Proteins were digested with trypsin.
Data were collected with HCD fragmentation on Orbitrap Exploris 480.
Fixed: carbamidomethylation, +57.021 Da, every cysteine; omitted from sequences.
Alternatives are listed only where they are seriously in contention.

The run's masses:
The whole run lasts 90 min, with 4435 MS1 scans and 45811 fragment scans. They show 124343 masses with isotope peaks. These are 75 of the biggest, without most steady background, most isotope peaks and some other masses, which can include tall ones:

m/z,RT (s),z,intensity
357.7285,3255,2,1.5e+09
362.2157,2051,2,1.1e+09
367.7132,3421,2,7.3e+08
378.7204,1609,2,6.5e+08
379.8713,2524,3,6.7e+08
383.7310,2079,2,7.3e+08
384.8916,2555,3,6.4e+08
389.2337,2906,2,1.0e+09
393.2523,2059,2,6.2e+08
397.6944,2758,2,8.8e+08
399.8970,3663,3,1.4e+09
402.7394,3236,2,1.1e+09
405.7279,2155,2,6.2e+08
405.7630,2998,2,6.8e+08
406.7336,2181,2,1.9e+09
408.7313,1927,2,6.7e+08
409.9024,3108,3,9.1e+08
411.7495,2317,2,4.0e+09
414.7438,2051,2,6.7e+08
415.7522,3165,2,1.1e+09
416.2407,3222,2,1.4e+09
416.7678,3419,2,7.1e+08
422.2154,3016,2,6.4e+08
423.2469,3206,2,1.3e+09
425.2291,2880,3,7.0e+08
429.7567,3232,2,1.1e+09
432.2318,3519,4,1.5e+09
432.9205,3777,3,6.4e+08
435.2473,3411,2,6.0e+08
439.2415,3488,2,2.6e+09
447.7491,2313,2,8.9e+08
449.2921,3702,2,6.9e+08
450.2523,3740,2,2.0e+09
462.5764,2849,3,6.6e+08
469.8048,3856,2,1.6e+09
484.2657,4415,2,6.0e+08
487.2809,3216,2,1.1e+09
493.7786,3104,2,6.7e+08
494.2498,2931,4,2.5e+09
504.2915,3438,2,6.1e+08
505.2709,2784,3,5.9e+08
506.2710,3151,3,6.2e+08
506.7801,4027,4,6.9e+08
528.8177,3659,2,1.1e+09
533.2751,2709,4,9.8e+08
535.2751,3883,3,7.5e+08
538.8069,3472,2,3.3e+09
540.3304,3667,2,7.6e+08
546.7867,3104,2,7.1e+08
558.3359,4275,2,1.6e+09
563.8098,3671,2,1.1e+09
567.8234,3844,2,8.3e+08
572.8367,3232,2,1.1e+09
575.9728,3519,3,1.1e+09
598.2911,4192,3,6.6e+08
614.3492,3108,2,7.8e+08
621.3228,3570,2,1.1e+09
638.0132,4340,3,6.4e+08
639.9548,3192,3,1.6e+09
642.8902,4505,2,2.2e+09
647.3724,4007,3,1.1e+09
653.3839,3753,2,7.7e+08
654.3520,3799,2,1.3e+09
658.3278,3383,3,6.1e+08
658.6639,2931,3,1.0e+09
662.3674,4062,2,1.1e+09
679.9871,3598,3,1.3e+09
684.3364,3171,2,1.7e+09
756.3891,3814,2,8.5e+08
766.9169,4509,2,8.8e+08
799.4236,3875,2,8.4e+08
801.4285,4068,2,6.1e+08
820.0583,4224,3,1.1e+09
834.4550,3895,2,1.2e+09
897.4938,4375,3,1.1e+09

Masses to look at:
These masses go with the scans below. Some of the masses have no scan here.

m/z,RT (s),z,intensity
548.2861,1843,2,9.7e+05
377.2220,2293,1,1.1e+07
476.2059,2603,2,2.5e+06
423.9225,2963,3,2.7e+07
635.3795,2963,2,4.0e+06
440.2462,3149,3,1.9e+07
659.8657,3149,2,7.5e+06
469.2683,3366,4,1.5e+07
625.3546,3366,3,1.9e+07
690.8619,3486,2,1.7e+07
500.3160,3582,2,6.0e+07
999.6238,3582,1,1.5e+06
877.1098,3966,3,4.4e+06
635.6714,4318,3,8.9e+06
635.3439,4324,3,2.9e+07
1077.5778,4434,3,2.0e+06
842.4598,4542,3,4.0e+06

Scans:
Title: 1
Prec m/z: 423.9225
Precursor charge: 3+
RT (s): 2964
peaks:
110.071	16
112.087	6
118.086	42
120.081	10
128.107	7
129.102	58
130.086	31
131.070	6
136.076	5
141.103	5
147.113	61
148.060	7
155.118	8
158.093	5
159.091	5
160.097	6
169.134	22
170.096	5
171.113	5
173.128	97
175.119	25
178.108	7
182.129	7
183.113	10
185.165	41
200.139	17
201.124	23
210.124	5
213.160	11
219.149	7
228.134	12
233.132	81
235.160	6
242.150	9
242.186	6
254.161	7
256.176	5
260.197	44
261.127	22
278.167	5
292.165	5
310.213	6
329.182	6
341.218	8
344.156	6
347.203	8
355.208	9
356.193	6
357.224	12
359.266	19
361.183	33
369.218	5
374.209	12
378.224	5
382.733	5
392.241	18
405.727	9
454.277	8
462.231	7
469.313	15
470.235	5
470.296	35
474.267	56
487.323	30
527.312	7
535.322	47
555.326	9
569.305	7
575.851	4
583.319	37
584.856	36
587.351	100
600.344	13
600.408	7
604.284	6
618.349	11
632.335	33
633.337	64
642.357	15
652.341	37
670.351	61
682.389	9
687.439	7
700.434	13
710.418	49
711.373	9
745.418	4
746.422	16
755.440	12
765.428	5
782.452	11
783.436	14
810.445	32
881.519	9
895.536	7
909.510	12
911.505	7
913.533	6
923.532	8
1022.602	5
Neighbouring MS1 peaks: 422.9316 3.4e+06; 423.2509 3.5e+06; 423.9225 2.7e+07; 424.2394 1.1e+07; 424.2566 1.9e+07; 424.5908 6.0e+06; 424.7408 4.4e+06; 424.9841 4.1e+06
Fragment annotation:
y1 147.113
y2 260.197
y3 359.266
y4 487.323
y5 600.408
y6 687.439
y8 913.533
y9²⁺ 535.322
y10²⁺ 584.856
b2 201.124
b3 357.224
b4 454.277
b5 583.319
b5²⁺ 292.165
b6 670.351
b7 783.436
y1-H2O 129.102
y1-NH3 130.086
y2-H2O 242.186
y4-H2O 469.313
y4-NH3 470.296
y10-H2O²⁺ 575.851
b2-H2O 183.113
b6-H2O 652.341
b7-H2O 765.428
a2 173.128
a5 555.326
a6 642.357
a7 755.440
internal SIQ 329.182
internal IQV 341.218
internal RPES 470.235
imm R-NH3 112.087
Top hit: TVRPESIQVLK
Posterior probability: 0.99
Probable co-eluting peptide: M[Oxidation]IIIGER, 2+, precursor 424.24. Ions: y1 175.119, b2 261.127, y3 361.183, b3 374.209, y4 474.267, y5 587.351, y6 700.434

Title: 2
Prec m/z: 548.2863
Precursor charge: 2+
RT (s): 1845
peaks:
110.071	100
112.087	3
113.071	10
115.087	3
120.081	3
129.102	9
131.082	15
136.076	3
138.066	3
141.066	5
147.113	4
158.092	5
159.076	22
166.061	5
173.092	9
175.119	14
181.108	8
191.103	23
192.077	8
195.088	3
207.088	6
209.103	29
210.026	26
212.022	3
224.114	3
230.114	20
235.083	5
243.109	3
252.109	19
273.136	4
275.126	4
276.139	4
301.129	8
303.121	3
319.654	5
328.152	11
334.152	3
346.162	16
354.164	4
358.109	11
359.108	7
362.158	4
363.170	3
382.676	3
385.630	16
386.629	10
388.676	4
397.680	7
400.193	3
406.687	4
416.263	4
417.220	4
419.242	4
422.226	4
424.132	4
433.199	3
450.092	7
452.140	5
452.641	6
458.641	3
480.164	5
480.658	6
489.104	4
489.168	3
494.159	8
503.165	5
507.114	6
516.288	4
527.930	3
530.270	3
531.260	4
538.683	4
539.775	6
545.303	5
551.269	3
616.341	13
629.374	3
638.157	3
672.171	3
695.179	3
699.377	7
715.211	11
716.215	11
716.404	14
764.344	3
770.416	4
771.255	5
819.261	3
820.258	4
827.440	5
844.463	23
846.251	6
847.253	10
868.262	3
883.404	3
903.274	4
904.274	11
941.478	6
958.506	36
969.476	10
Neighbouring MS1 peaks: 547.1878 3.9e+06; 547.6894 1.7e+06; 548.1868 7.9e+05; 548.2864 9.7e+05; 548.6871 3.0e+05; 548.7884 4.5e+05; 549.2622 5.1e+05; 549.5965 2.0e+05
Fragment annotation:
y1 175.119
y3 417.220
y4 516.288
y5 629.374
y6 716.404
y7 844.463
y8 958.506
b2 252.109
y1-NH3 158.092
y3-NH3 400.193
y6-NH3 699.377
y7-NH3 827.440
y8-NH3 941.478
b2-NH3 235.083
b3-H2O 362.158
a2 224.114
precursor-NH3²⁺ 539.775
imm H 110.071
imm R-NH3 112.087
Top hit: HNQSIVNQR
Posterior probability: 0.99
Probable co-eluting peptide: RQHESSSAM[Oxidation]AEQLR, 3+, precursor 549.26. Ions: y3 416.263, b3 422.226, y4 545.303, b4 551.269, y5 616.341, b8 883.404

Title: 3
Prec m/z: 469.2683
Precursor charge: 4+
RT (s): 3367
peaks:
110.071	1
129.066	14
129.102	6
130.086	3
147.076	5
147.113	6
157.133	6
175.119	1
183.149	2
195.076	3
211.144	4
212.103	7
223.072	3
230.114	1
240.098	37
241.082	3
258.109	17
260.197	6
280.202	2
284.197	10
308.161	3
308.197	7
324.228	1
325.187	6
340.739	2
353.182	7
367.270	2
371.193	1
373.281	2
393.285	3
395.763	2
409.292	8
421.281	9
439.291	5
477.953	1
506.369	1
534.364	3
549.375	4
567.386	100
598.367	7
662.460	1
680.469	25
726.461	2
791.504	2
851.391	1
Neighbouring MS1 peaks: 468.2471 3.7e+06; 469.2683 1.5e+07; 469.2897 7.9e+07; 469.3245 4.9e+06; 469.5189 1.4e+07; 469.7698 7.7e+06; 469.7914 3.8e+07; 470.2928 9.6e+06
Fragment annotation:
y1 175.119
y5 598.367
y6 726.461
y12³⁺ 477.953
a2 157.133
imm H 110.071
Top hit: AIEEHIENVIKPNLVR
Posterior probability: 0.90
Probable co-eluting peptide: EQLPPIIK, 2+, precursor 469.29. Ions: y1 147.113, b2 258.109, y2 260.197, b3 371.193, y3 373.281, y5 567.386, y6 680.469

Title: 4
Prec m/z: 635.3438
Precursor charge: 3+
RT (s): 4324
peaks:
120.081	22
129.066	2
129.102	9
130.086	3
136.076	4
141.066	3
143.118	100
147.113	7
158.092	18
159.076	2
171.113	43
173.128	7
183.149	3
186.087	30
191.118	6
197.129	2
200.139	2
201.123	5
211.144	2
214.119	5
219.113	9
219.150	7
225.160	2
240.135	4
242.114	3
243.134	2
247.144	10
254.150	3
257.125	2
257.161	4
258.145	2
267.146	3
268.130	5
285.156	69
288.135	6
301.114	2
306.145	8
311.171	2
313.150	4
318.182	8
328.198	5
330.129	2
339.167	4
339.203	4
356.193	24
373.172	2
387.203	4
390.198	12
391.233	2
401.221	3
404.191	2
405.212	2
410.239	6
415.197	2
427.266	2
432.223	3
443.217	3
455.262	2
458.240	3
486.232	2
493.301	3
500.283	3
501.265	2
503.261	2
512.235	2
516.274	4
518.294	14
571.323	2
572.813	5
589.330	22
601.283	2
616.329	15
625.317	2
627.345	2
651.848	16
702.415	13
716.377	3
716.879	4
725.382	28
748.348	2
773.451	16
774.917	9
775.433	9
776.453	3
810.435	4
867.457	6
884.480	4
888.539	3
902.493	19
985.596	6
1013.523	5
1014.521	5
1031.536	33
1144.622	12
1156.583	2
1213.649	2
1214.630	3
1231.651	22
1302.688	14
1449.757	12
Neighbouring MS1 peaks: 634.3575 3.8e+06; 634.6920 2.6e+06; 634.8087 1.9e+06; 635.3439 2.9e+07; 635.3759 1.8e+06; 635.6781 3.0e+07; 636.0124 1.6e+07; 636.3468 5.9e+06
Fragment annotation:
y1 147.113
y3 390.198
y4 518.294
y5 589.330
y6 702.415
y7 773.451
y8 902.493
y9 1031.536
y9²⁺ 516.274
y10 1144.622
y10²⁺ 572.813
y11 1231.651
y11²⁺ 616.329
y12 1302.688
y12²⁺ 651.848
y13 1449.757
y13²⁺ 725.382
y14²⁺ 774.917
y15²⁺ 810.435
y16²⁺ 867.457
b2 171.113
b3 285.156
b4 356.193
b5 455.262
y1-H2O 129.102
y1-NH3 130.086
y2-H2O 258.145
y3-NH3 373.172
y4-H2O 500.283
y4-NH3 501.265
y5-H2O 571.323
y8-H2O 884.480
y9-H2O 1013.523
y11-H2O 1213.649
y11-NH3 1214.630
y13-H2O²⁺ 716.377
b3-H2O 267.146
b3-NH3 268.130
b4-NH3 339.167
a2 143.118
a3 257.161
a4 328.198
a5 427.266
internal AS-H2O 141.066
internal NA-CO 158.092
internal AS 159.076
internal SI-CO 173.128
internal NA 186.087
internal FA-CO 191.118
internal AK 200.139
internal SI 201.123
internal VN 214.119
internal FA 219.113
internal VF-CO 219.150
internal IE 243.134
internal VF 247.144
internal FAS-H2O 288.135
internal FAS 306.145
internal AVF 318.182
internal EEA 330.129
internal VFAS 405.212
internal NAVF 432.223
imm F 120.081
y13-H2O²⁺ isotope 716.879
y9-H2O isotope 1014.521
Top hit: AVNAVFASIEEALAKNEK
Posterior probability: 0.99

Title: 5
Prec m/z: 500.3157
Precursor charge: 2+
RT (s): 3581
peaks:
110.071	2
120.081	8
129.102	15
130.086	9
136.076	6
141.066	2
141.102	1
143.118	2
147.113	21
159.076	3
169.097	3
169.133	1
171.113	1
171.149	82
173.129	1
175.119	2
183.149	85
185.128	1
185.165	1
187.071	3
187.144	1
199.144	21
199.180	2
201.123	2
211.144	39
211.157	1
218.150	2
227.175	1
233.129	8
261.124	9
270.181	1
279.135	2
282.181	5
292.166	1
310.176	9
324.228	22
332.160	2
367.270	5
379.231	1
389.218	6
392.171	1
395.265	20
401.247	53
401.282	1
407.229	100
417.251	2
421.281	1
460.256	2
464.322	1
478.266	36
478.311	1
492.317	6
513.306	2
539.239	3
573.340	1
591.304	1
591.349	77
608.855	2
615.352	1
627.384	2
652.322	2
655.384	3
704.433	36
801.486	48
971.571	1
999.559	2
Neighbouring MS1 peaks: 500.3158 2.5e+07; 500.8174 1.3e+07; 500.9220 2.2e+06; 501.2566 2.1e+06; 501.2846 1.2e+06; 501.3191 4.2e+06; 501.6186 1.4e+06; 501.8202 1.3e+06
Fragment annotation:
y1 147.113
y2 310.176
y3 407.229
y4 478.266
y5 591.349
y6 704.433
y7 801.486
y7²⁺ 401.247
b2 199.144
y1-H2O 129.102
y1-NH3 130.086
y2-H2O 292.166
y3-H2O 389.218
y4-H2O 460.256
a2 171.149
internal AP-CO 141.102
internal AP 169.097
internal PI-CO 183.149
internal LA 185.128
internal IL-CO 199.180
internal PI 211.144
internal IL 227.175
internal PY-CO 233.129
internal PY 261.124
internal LAP 282.181
internal PIL 324.228
internal APY 332.160
internal PILA 395.265
internal PILAP 492.317
internal PILAPY 655.384
imm Y 136.076
Top hit: VVPILAPYK
Posterior probability: 0.99

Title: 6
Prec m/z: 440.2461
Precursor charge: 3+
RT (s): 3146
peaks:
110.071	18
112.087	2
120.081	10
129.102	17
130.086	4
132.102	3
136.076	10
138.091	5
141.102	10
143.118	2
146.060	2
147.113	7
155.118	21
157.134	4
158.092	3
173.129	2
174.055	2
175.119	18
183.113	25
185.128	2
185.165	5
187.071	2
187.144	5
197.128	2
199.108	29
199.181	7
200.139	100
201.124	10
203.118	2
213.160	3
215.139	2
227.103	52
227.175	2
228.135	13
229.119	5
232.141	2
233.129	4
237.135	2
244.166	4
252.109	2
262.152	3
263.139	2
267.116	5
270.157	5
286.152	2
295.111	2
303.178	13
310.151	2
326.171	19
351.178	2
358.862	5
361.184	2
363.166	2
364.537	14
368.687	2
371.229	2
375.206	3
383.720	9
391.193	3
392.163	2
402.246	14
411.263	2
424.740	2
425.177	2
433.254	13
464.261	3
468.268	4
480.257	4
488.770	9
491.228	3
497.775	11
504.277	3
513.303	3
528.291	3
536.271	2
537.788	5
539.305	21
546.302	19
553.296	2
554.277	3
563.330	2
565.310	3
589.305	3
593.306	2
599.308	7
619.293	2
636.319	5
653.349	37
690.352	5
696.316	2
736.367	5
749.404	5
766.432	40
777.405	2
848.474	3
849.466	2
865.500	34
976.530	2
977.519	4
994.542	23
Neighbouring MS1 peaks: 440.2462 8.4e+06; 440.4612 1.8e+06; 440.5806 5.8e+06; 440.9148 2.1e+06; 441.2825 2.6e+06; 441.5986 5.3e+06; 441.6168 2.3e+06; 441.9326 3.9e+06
Fragment annotation:
y1 175.119
y2 303.178
y3 402.246
y4 539.305
y4²⁺ 270.157
y5 653.349
y6 766.432
y6²⁺ 383.720
y7 865.500
y7²⁺ 433.254
y8 994.542
y8²⁺ 497.775
y9²⁺ 546.302
y9³⁺ 364.537
b2 228.135
b5 553.296
y1-NH3 158.092
y2-NH3 286.152
y5-NH3 636.319
y6-NH3 749.404
y6-NH3²⁺ 375.206
y7-NH3 848.474
y7-NH3²⁺ 424.740
y8-H2O 976.530
y8-NH3 977.519
y8-H2O²⁺ 488.770
y9-NH3²⁺ 537.788
b5-NH3 536.271
a2 200.139
internal VL-CO 185.165
internal PE-CO 199.108
internal EV-CO 201.124
internal VL 213.160
internal PE 227.103
internal EV 229.119
internal HV 237.135
internal NH 252.109
internal PEV 326.171
internal NHV 351.178
internal VLNH 464.261
imm H 110.071
imm R-NH3 112.087
Top hit: NLPEVLNHVQR
Posterior probability: 0.99

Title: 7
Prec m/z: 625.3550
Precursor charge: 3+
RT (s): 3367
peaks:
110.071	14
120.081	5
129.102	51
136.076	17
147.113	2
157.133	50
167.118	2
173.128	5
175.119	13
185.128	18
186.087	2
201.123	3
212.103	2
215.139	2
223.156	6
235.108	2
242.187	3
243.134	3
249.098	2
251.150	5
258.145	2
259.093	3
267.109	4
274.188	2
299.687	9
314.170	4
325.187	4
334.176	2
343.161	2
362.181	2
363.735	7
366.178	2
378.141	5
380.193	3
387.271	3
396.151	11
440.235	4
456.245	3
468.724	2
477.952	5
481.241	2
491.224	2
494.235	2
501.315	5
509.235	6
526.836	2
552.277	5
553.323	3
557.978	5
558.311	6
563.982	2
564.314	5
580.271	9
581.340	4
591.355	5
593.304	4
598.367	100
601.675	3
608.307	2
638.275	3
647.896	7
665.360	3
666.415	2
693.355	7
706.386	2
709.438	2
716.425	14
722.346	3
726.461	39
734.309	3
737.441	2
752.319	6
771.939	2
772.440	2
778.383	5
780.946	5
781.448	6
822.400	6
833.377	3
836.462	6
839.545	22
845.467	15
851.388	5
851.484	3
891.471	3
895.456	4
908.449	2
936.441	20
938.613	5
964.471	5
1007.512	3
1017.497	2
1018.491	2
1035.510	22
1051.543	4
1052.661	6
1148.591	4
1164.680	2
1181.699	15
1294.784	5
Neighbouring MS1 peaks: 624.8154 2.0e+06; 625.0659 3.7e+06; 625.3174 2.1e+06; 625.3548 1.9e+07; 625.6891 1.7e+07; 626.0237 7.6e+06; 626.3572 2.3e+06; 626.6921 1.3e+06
Same neutral mass as scan 3, in a different charge state and at about the same time. Shared peaks include scan 3's y1, y5 and y6.
Fragment annotation:
y1 175.119
y2 274.188
y3 387.271
y4 501.315
y5 598.367
y5²⁺ 299.687
y6 726.461
y6²⁺ 363.735
y7 839.545
y8 938.613
y9 1052.661
y9²⁺ 526.836
y10 1181.699
y10²⁺ 591.355
y11 1294.784
y11²⁺ 647.896
y12²⁺ 716.425
y13²⁺ 780.946
y14²⁺ 845.467
y14³⁺ 563.982
y15³⁺ 601.675
b2 185.128
b3 314.170
b5 580.271
b6 693.355
b7 822.400
b8 936.441
b8²⁺ 468.724
b9 1035.510
b10 1148.591
y5-NH3 581.340
y6-NH3 709.438
y10-NH3 1164.680
y13-H2O²⁺ 771.939
y13-NH3²⁺ 772.440
y14-H2O²⁺ 836.462
b2-H2O 167.118
b9-H2O 1017.497
b9-NH3 1018.491
a2 157.133
a5 552.277
a6 665.360
a8 908.449
a9 1007.512
internal PN 212.103
internal IE-CO 215.139
internal HI-CO 223.156
internal IK 242.187
internal IE 243.134
internal EH-H2O 249.098
internal HI 251.150
internal EE 259.093
internal EH 267.109
internal PNL 325.187
internal ENV 343.161
internal EHI-H2O 362.181
internal EEH-H2O 378.141
internal EHI 380.193
internal EEH 396.151
internal IENV 456.245
internal HIEN 494.235
internal IEEH 509.235
imm H 110.071
y13²⁺ isotope 781.448
Top hit: AIEEHIENVIKPNLVR
Posterior probability: 0.99

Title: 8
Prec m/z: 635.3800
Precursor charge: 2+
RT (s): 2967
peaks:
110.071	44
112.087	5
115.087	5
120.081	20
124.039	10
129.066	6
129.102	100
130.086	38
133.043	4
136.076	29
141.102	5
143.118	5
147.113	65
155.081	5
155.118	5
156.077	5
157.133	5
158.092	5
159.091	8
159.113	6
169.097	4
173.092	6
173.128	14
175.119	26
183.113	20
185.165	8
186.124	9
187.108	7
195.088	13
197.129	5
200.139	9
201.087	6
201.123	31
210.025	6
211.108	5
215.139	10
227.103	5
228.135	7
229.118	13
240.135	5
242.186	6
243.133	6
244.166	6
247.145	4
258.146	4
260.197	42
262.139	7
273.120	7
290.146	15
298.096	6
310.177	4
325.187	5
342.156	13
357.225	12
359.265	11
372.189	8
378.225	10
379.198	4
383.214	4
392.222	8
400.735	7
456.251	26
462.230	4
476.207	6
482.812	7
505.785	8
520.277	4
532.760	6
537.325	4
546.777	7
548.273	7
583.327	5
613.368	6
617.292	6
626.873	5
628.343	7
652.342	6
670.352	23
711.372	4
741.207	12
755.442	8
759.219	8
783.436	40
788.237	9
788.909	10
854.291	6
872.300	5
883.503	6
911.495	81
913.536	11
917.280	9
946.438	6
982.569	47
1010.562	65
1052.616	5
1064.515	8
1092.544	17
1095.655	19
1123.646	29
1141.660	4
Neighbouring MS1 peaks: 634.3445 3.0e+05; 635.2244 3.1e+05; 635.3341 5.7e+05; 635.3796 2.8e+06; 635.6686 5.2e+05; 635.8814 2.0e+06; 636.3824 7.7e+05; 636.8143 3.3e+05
The same neutral mass as scan 1, in a different charge state and at about the same time. Shared peaks include scan 1's b2, b3, b6, b7, y1, y2, y3 and y8.
Fragment annotation:
y1 147.113
y2 260.197
y3 359.265
y8 913.536
b2 201.123
b3 357.225
b6 670.352
b7 783.436
b7²⁺ 392.222
b8 911.495
b8²⁺ 456.251
b9 1010.562
b9²⁺ 505.785
b10 1123.646
y1-H2O 129.102
y1-NH3 130.086
y2-H2O 242.186
y9-NH3 1052.616
b2-H2O 183.113
b6-H2O 652.342
b7-H2O²⁺ 383.214
a2 173.128
a7 755.442
a8 883.503
a9 982.569
a10 1095.655
precursor-NH3²⁺ 626.873
internal QV-CO 200.139
internal PE 227.103
internal QV 228.135
imm R-NH3 112.087
Top hit: TVRPESIQVLK
Posterior probability: 0.99

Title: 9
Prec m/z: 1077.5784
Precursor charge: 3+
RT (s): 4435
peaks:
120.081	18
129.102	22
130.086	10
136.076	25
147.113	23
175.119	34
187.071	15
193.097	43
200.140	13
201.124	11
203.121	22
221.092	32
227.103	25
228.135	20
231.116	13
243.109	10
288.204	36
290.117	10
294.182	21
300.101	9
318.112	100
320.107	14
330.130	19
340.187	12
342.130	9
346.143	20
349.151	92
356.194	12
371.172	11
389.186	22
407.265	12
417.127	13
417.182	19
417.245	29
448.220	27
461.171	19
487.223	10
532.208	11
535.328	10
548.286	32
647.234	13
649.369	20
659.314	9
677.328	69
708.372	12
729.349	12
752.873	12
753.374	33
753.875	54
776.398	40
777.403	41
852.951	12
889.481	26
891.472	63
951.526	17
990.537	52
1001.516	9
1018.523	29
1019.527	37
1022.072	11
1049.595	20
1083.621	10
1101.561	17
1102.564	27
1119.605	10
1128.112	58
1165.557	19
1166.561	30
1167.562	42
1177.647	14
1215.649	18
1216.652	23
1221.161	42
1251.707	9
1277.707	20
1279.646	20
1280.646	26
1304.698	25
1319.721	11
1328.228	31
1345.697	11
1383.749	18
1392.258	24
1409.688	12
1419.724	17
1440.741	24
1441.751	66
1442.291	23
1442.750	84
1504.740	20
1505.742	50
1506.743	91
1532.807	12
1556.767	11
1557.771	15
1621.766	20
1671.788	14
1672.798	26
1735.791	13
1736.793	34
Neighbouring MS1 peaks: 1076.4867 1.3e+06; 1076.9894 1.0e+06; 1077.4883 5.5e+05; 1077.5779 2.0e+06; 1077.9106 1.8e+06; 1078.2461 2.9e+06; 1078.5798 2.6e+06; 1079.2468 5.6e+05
Fragment annotation:
y1 147.113
y2 294.182
y3 407.265
y4 535.328
y5 649.369
y7 891.472
y8 990.537
y11 1304.698
y12 1419.724
y13 1532.807
y18²⁺ 1022.072
y20²⁺ 1128.112
y21²⁺ 1177.647
y22²⁺ 1221.161
y23²⁺ 1277.707
y24²⁺ 1328.228
y25²⁺ 1392.258
b2 221.092
b3 349.151
b4 448.220
b6 677.328
y1-H2O 129.102
y1-NH3 130.086
y20-NH3²⁺ 1119.605
y24-NH3²⁺ 1319.721
y25-NH3²⁺ 1383.749
b6-H2O 659.314
b13-NH3 1440.741
a2 193.097
internal QVQ 356.194
imm F 120.081
imm Y 136.076
Top hit: GYQVQTLSVPDRIAGILDSNIVNQNQLFK
Posterior probability: 0.99
Probable co-eluting peptide: ADMVDDPELM[Oxidation]ELVEMEIR, 2+, precursor 1075.99. Ions: y1 175.119, b2 187.071, y2 288.204, b3 318.112, b4 417.182, y3 417.245, b5 532.208, y4 548.286, b6 647.234, y6 776.398, y7 889.481, y8 1018.523, y9 1165.557, y12 1504.740

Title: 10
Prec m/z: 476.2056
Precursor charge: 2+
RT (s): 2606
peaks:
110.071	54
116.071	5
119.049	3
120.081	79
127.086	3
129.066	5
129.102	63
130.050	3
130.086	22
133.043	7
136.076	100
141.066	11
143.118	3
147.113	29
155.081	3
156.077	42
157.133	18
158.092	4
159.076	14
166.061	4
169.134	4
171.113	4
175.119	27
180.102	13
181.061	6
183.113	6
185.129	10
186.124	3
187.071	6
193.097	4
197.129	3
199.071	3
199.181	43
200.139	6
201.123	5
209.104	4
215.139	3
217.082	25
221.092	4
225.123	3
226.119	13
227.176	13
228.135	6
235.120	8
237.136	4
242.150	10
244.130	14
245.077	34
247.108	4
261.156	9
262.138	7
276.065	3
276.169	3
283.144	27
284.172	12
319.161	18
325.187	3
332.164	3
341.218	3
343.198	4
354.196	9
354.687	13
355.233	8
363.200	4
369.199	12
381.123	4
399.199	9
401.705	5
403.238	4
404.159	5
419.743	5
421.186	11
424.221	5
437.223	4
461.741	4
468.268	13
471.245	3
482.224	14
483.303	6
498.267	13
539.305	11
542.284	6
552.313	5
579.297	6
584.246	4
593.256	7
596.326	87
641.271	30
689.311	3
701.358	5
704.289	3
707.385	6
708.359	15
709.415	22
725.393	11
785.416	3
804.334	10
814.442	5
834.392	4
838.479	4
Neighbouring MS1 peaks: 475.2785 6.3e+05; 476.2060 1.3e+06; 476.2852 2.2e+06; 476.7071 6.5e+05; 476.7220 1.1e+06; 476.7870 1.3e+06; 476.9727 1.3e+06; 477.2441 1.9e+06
Fragment annotation:
y1 147.113
y2 261.156
y3 421.186
y4 584.246
y5 641.271
y6 804.334
y1-H2O 129.102
y1-NH3 130.086
y2-NH3 244.130
y3-NH3 404.159
a2 283.144
internal GYC 381.123
imm F 120.081
imm C(cam) 133.043
imm Y 136.076
Top hit: FYGYCNK
Posterior probability: 0.99

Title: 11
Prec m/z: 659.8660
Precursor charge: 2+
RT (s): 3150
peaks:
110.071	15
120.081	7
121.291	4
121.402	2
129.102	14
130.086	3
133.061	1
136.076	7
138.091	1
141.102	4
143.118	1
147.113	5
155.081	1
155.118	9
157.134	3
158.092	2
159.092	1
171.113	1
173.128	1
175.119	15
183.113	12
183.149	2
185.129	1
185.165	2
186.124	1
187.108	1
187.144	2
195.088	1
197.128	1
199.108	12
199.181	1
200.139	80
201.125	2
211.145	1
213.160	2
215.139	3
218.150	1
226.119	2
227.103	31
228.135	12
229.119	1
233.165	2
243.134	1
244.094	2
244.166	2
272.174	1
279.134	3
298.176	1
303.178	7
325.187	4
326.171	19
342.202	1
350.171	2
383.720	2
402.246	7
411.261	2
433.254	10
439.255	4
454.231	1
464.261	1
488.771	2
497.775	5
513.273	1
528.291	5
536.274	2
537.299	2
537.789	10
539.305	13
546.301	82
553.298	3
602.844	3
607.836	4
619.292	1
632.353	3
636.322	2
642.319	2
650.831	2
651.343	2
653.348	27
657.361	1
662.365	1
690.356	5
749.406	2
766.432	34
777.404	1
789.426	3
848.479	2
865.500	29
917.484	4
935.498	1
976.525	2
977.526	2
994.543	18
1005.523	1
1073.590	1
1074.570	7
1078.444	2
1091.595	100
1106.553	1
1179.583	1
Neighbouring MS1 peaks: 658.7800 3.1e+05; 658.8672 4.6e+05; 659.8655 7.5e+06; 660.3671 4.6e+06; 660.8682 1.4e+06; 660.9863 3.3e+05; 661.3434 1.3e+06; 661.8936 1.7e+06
The same neutral mass as scan 6, at another charge and at about the same time. The peaks in common include that scan's y5, y6, y6²⁺, y7, y7²⁺, y8, y8²⁺ and y9²⁺.
Fragment annotation:
y1 175.119
y2 303.178
y3 402.246
y4 539.305
y5 653.348
y6 766.432
y6²⁺ 383.720
y7 865.500
y7²⁺ 433.254
y8 994.543
y8²⁺ 497.775
y9 1091.595
y9²⁺ 546.301
y10²⁺ 602.844
b2 228.135
b3 325.187
b4 454.231
b5 553.298
b8 917.484
y1-NH3 158.092
y5-NH3 636.322
y6-NH3 749.406
y7-NH3 848.479
y8-H2O 976.525
y8-NH3 977.526
y8-H2O²⁺ 488.771
y9-H2O 1073.590
y9-NH3 1074.570
y9-H2O²⁺ 537.299
y9-NH3²⁺ 537.789
b5-NH3 536.274
a2 200.139
internal LP-CO 183.149
internal VL-CO 185.165
internal PE-CO 199.108
internal EV-CO 201.125
internal LP 211.145
internal VL 213.160
internal PE 227.103
internal EV 229.119
internal PEV 326.171
internal EVL 342.202
internal LPEV 439.255
internal VLNH 464.261
internal PEVLNH 690.356
imm H 110.071
Top hit: NLPEVLNHVQR
Posterior probability: 0.99

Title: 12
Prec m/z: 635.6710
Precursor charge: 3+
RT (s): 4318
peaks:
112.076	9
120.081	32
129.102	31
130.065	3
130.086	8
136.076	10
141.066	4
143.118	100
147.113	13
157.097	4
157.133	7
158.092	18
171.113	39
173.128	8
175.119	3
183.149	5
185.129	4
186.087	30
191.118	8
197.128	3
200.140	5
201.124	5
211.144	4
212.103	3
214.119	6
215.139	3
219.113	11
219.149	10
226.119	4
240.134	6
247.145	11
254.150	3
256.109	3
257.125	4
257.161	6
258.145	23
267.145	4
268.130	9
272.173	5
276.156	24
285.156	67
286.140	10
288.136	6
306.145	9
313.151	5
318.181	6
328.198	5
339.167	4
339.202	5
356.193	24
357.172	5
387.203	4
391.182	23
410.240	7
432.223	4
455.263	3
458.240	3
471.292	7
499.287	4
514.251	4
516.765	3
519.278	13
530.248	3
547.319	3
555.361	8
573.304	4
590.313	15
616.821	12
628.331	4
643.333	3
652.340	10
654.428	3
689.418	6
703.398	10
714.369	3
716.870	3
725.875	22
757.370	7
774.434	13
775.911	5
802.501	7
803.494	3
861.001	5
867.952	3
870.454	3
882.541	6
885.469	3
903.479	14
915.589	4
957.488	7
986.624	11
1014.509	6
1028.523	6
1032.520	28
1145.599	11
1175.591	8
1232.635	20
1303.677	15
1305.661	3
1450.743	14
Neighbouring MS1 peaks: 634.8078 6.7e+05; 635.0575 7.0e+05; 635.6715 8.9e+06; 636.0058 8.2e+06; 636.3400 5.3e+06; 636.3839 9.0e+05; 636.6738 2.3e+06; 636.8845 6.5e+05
Against scan 4, the neutral mass is about 0.98 Da heavier. Recurring here: that scan's b2, b3, b4, b5 and y1. Moved by the same mass: scan 4's y3 to 391.182, y4 to 519.278, y5 to 590.313, y6 to 703.398, y7 to 774.434.
Fragment annotation:
y1 147.113
y2 276.156
y3 391.182
y4 519.278
y5 590.313
y6 703.398
y7 774.434
y8 903.479
y9 1032.520
y9²⁺ 516.765
y10 1145.599
y10²⁺ 573.304
y11 1232.635
y11²⁺ 616.821
y12 1303.677
y12²⁺ 652.340
y13 1450.743
y13²⁺ 725.875
y16²⁺ 867.952
b2 171.113
b3 285.156
b4 356.193
b5 455.263
y1-H2O 129.102
y1-NH3 130.086
y2-H2O 258.145
y8-H2O 885.469
y9-H2O 1014.509
y12-H2O²⁺ 643.333
y13-H2O²⁺ 716.870
b3-H2O 267.145
b3-NH3 268.130
b4-NH3 339.167
a2 143.118
a3 257.161
a4 328.198
internal AL-CO 157.133
internal NA-CO 158.092
internal SI-CO 173.128
internal AL 185.129
internal NA 186.087
internal FA-CO 191.118
internal AK 200.140
internal SI 201.124
internal VN 214.119
internal FA 219.113
internal VF-CO 219.149
internal VF 247.145
internal FAS-H2O 288.136
internal FAS 306.145
internal AVF 318.181
internal NAVF 432.223
imm F 120.081
Top hit: AVNAVFASIEEALAKN[Deamidated]EK
Posterior probability: 0.99

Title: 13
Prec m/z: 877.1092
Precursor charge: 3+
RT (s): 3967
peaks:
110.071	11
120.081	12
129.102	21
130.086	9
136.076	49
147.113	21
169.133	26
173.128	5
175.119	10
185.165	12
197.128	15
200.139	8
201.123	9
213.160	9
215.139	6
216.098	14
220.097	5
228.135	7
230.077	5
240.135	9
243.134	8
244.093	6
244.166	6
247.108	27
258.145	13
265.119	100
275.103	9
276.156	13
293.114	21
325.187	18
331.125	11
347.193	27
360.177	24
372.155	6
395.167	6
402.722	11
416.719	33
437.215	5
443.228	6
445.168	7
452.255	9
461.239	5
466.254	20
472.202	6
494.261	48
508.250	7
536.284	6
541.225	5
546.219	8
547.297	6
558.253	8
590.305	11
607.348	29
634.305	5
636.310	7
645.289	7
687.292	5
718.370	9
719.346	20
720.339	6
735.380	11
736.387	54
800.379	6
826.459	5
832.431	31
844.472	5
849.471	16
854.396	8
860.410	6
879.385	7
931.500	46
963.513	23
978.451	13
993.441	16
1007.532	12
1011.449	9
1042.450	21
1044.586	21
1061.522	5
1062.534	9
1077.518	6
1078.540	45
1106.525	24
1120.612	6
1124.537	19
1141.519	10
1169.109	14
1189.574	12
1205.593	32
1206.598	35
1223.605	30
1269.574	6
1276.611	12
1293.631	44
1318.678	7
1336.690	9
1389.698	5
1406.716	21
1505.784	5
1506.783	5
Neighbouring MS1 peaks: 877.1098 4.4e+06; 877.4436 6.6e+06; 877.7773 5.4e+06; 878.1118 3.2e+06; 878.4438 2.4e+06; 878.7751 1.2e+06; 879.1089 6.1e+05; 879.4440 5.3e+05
Fragment annotation:
y1 147.113
y2 276.156
y3 347.193
y4 494.261
y5 607.348
y6 736.387
y7 849.471
y8 963.513
y9 1078.540
y10 1206.598
y11 1293.631
y12 1406.716
y13 1505.784
y21²⁺ 1169.109
b2 293.114
b9 1011.449
b10 1124.537
b11 1223.605
b12 1336.690
y1-H2O 129.102
y1-NH3 130.086
y2-H2O 258.145
y6-H2O 718.370
y9-NH3 1061.522
y10-NH3 1189.574
y11-NH3 1276.611
y12-NH3 1389.698
y19-NH3²⁺ 1062.534
b2-H2O 275.103
b3-H2O 372.155
b9-H2O 993.441
b10-H2O 1106.525
b11-H2O 1205.593
b12-H2O 1318.678
a2 265.119
internal PV-CO 169.133
internal IS-CO 173.128
internal LV-CO 185.165
internal PV 197.128
internal VQ-CO 200.139
internal IS 201.123
internal LV 213.160
internal EL-CO 215.139
internal SQ 216.098
internal VQ 228.135
internal DN 230.077
internal EL 243.134
internal QD 244.093
internal PVQ 325.187
internal SQD 331.125
internal AGHE 395.167
internal GHEL 437.215
internal SQDN 445.168
internal EIFA 461.239
internal DNIE 472.202
internal PVQAGH 590.305
imm H 110.071
imm F 120.081
imm Y 136.076
y13 isotope 1506.783
Top hit: EYPVQAGHELVISQDNIEIFAEK
Posterior probability: 0.99

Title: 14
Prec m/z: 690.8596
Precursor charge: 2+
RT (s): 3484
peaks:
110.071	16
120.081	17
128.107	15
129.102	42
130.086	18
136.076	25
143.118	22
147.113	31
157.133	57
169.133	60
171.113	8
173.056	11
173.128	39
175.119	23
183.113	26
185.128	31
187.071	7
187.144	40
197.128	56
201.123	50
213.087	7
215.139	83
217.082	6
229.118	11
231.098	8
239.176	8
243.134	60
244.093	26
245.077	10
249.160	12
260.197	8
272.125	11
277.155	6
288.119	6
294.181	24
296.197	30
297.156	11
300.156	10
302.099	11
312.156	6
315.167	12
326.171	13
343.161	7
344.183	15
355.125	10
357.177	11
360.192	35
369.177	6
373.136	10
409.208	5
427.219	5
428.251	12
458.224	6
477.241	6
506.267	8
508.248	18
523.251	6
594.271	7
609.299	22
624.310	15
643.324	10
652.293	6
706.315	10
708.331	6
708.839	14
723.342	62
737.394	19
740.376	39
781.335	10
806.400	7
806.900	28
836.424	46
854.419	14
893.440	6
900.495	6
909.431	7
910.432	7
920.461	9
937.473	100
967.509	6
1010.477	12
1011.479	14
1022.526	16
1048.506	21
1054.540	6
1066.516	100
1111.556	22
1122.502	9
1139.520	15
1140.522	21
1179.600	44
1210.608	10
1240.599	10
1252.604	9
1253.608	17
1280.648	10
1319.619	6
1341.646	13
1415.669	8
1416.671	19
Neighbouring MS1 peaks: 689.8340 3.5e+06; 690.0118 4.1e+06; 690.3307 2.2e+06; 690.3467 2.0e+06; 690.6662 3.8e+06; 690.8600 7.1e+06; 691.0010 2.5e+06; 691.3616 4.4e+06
Fragment annotation:
y1 175.119
y4 508.248
y5 609.299
y6 723.342
y7 836.424
y8 937.473
y9 1066.516
y10 1179.600
y11 1280.648
b2 201.123
y6-NH3 706.315
y9-H2O 1048.506
b2-H2O 183.113
b3-H2O 296.197
a2 173.128
internal TIE-H2O 326.171
internal TIE 344.183
internal ETLN 458.224
imm F 120.081
Top hit: VTIETLNTGFER at M+1
Posterior probability: 0.90

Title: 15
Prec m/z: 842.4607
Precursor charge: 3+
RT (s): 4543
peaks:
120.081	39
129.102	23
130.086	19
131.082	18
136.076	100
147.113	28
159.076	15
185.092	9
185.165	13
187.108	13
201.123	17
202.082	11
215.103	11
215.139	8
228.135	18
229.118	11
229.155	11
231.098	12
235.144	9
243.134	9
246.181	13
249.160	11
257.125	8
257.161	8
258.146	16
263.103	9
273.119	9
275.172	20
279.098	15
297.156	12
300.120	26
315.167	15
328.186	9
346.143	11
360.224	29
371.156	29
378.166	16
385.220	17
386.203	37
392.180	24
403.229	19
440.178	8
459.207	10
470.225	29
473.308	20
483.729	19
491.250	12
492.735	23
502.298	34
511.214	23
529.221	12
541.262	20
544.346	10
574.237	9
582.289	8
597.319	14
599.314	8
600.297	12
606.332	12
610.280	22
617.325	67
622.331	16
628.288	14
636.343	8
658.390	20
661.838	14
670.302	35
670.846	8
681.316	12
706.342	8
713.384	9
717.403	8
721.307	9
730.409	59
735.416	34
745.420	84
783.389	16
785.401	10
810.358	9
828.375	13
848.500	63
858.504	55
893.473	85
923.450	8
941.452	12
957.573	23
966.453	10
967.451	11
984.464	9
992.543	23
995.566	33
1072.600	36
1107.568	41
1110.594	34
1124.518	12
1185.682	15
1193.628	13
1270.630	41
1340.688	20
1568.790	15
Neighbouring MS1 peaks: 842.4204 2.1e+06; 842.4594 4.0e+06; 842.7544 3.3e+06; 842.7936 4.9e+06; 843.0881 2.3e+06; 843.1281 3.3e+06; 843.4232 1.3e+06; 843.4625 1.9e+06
Fragment annotation:
y1 147.113
y2 246.181
y3 360.224
y4 473.308
y5 544.346
y6 658.390
y7 745.420
y8 858.504
y9 957.573
y10 1072.600
y11 1185.682
b6 622.331
b7 735.416
b8 848.500
b9 995.566
b10 1110.594
b12 1340.688
b12²⁺ 670.846
b14 1568.790
y1-H2O 129.102
y1-NH3 130.086
y2-NH3 229.155
b7-H2O 717.403
b11-H2O 1193.628
b11-H2O²⁺ 597.319
b12-H2O²⁺ 661.838
a2 185.165
internal SNA 273.119
internal LSN-H2O 297.156
internal LSN 315.167
internal LDV 328.186
internal LSNA 386.203
internal DTEL 459.207
imm F 120.081
Top hit: VLNHGTLLFDTELDVLSNALNVK
Posterior probability: 0.99

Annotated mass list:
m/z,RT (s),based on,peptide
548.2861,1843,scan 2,HNQSIVNQR
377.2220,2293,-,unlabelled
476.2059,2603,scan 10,FYGYCNK
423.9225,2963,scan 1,TVRPESIQVLK
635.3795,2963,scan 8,TVRPESIQVLK
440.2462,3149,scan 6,NLPEVLNHVQR
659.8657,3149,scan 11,NLPEVLNHVQR
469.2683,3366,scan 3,AIEEHIENVIKPNLVR
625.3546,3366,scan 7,AIEEHIENVIKPNLVR
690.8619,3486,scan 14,VTIETLNTGFER at M+1
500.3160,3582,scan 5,VVPILAPYK
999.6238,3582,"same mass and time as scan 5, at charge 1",VVPILAPYK
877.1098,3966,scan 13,EYPVQAGHELVISQDNIEIFAEK
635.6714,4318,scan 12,AVNAVFASIEEALAKN[Deamidated]EK
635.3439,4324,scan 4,AVNAVFASIEEALAKNEK
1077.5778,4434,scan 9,GYQVQTLSVPDRIAGILDSNIVNQNQLFK
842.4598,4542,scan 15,VLNHGTLLFDTELDVLSNALNVK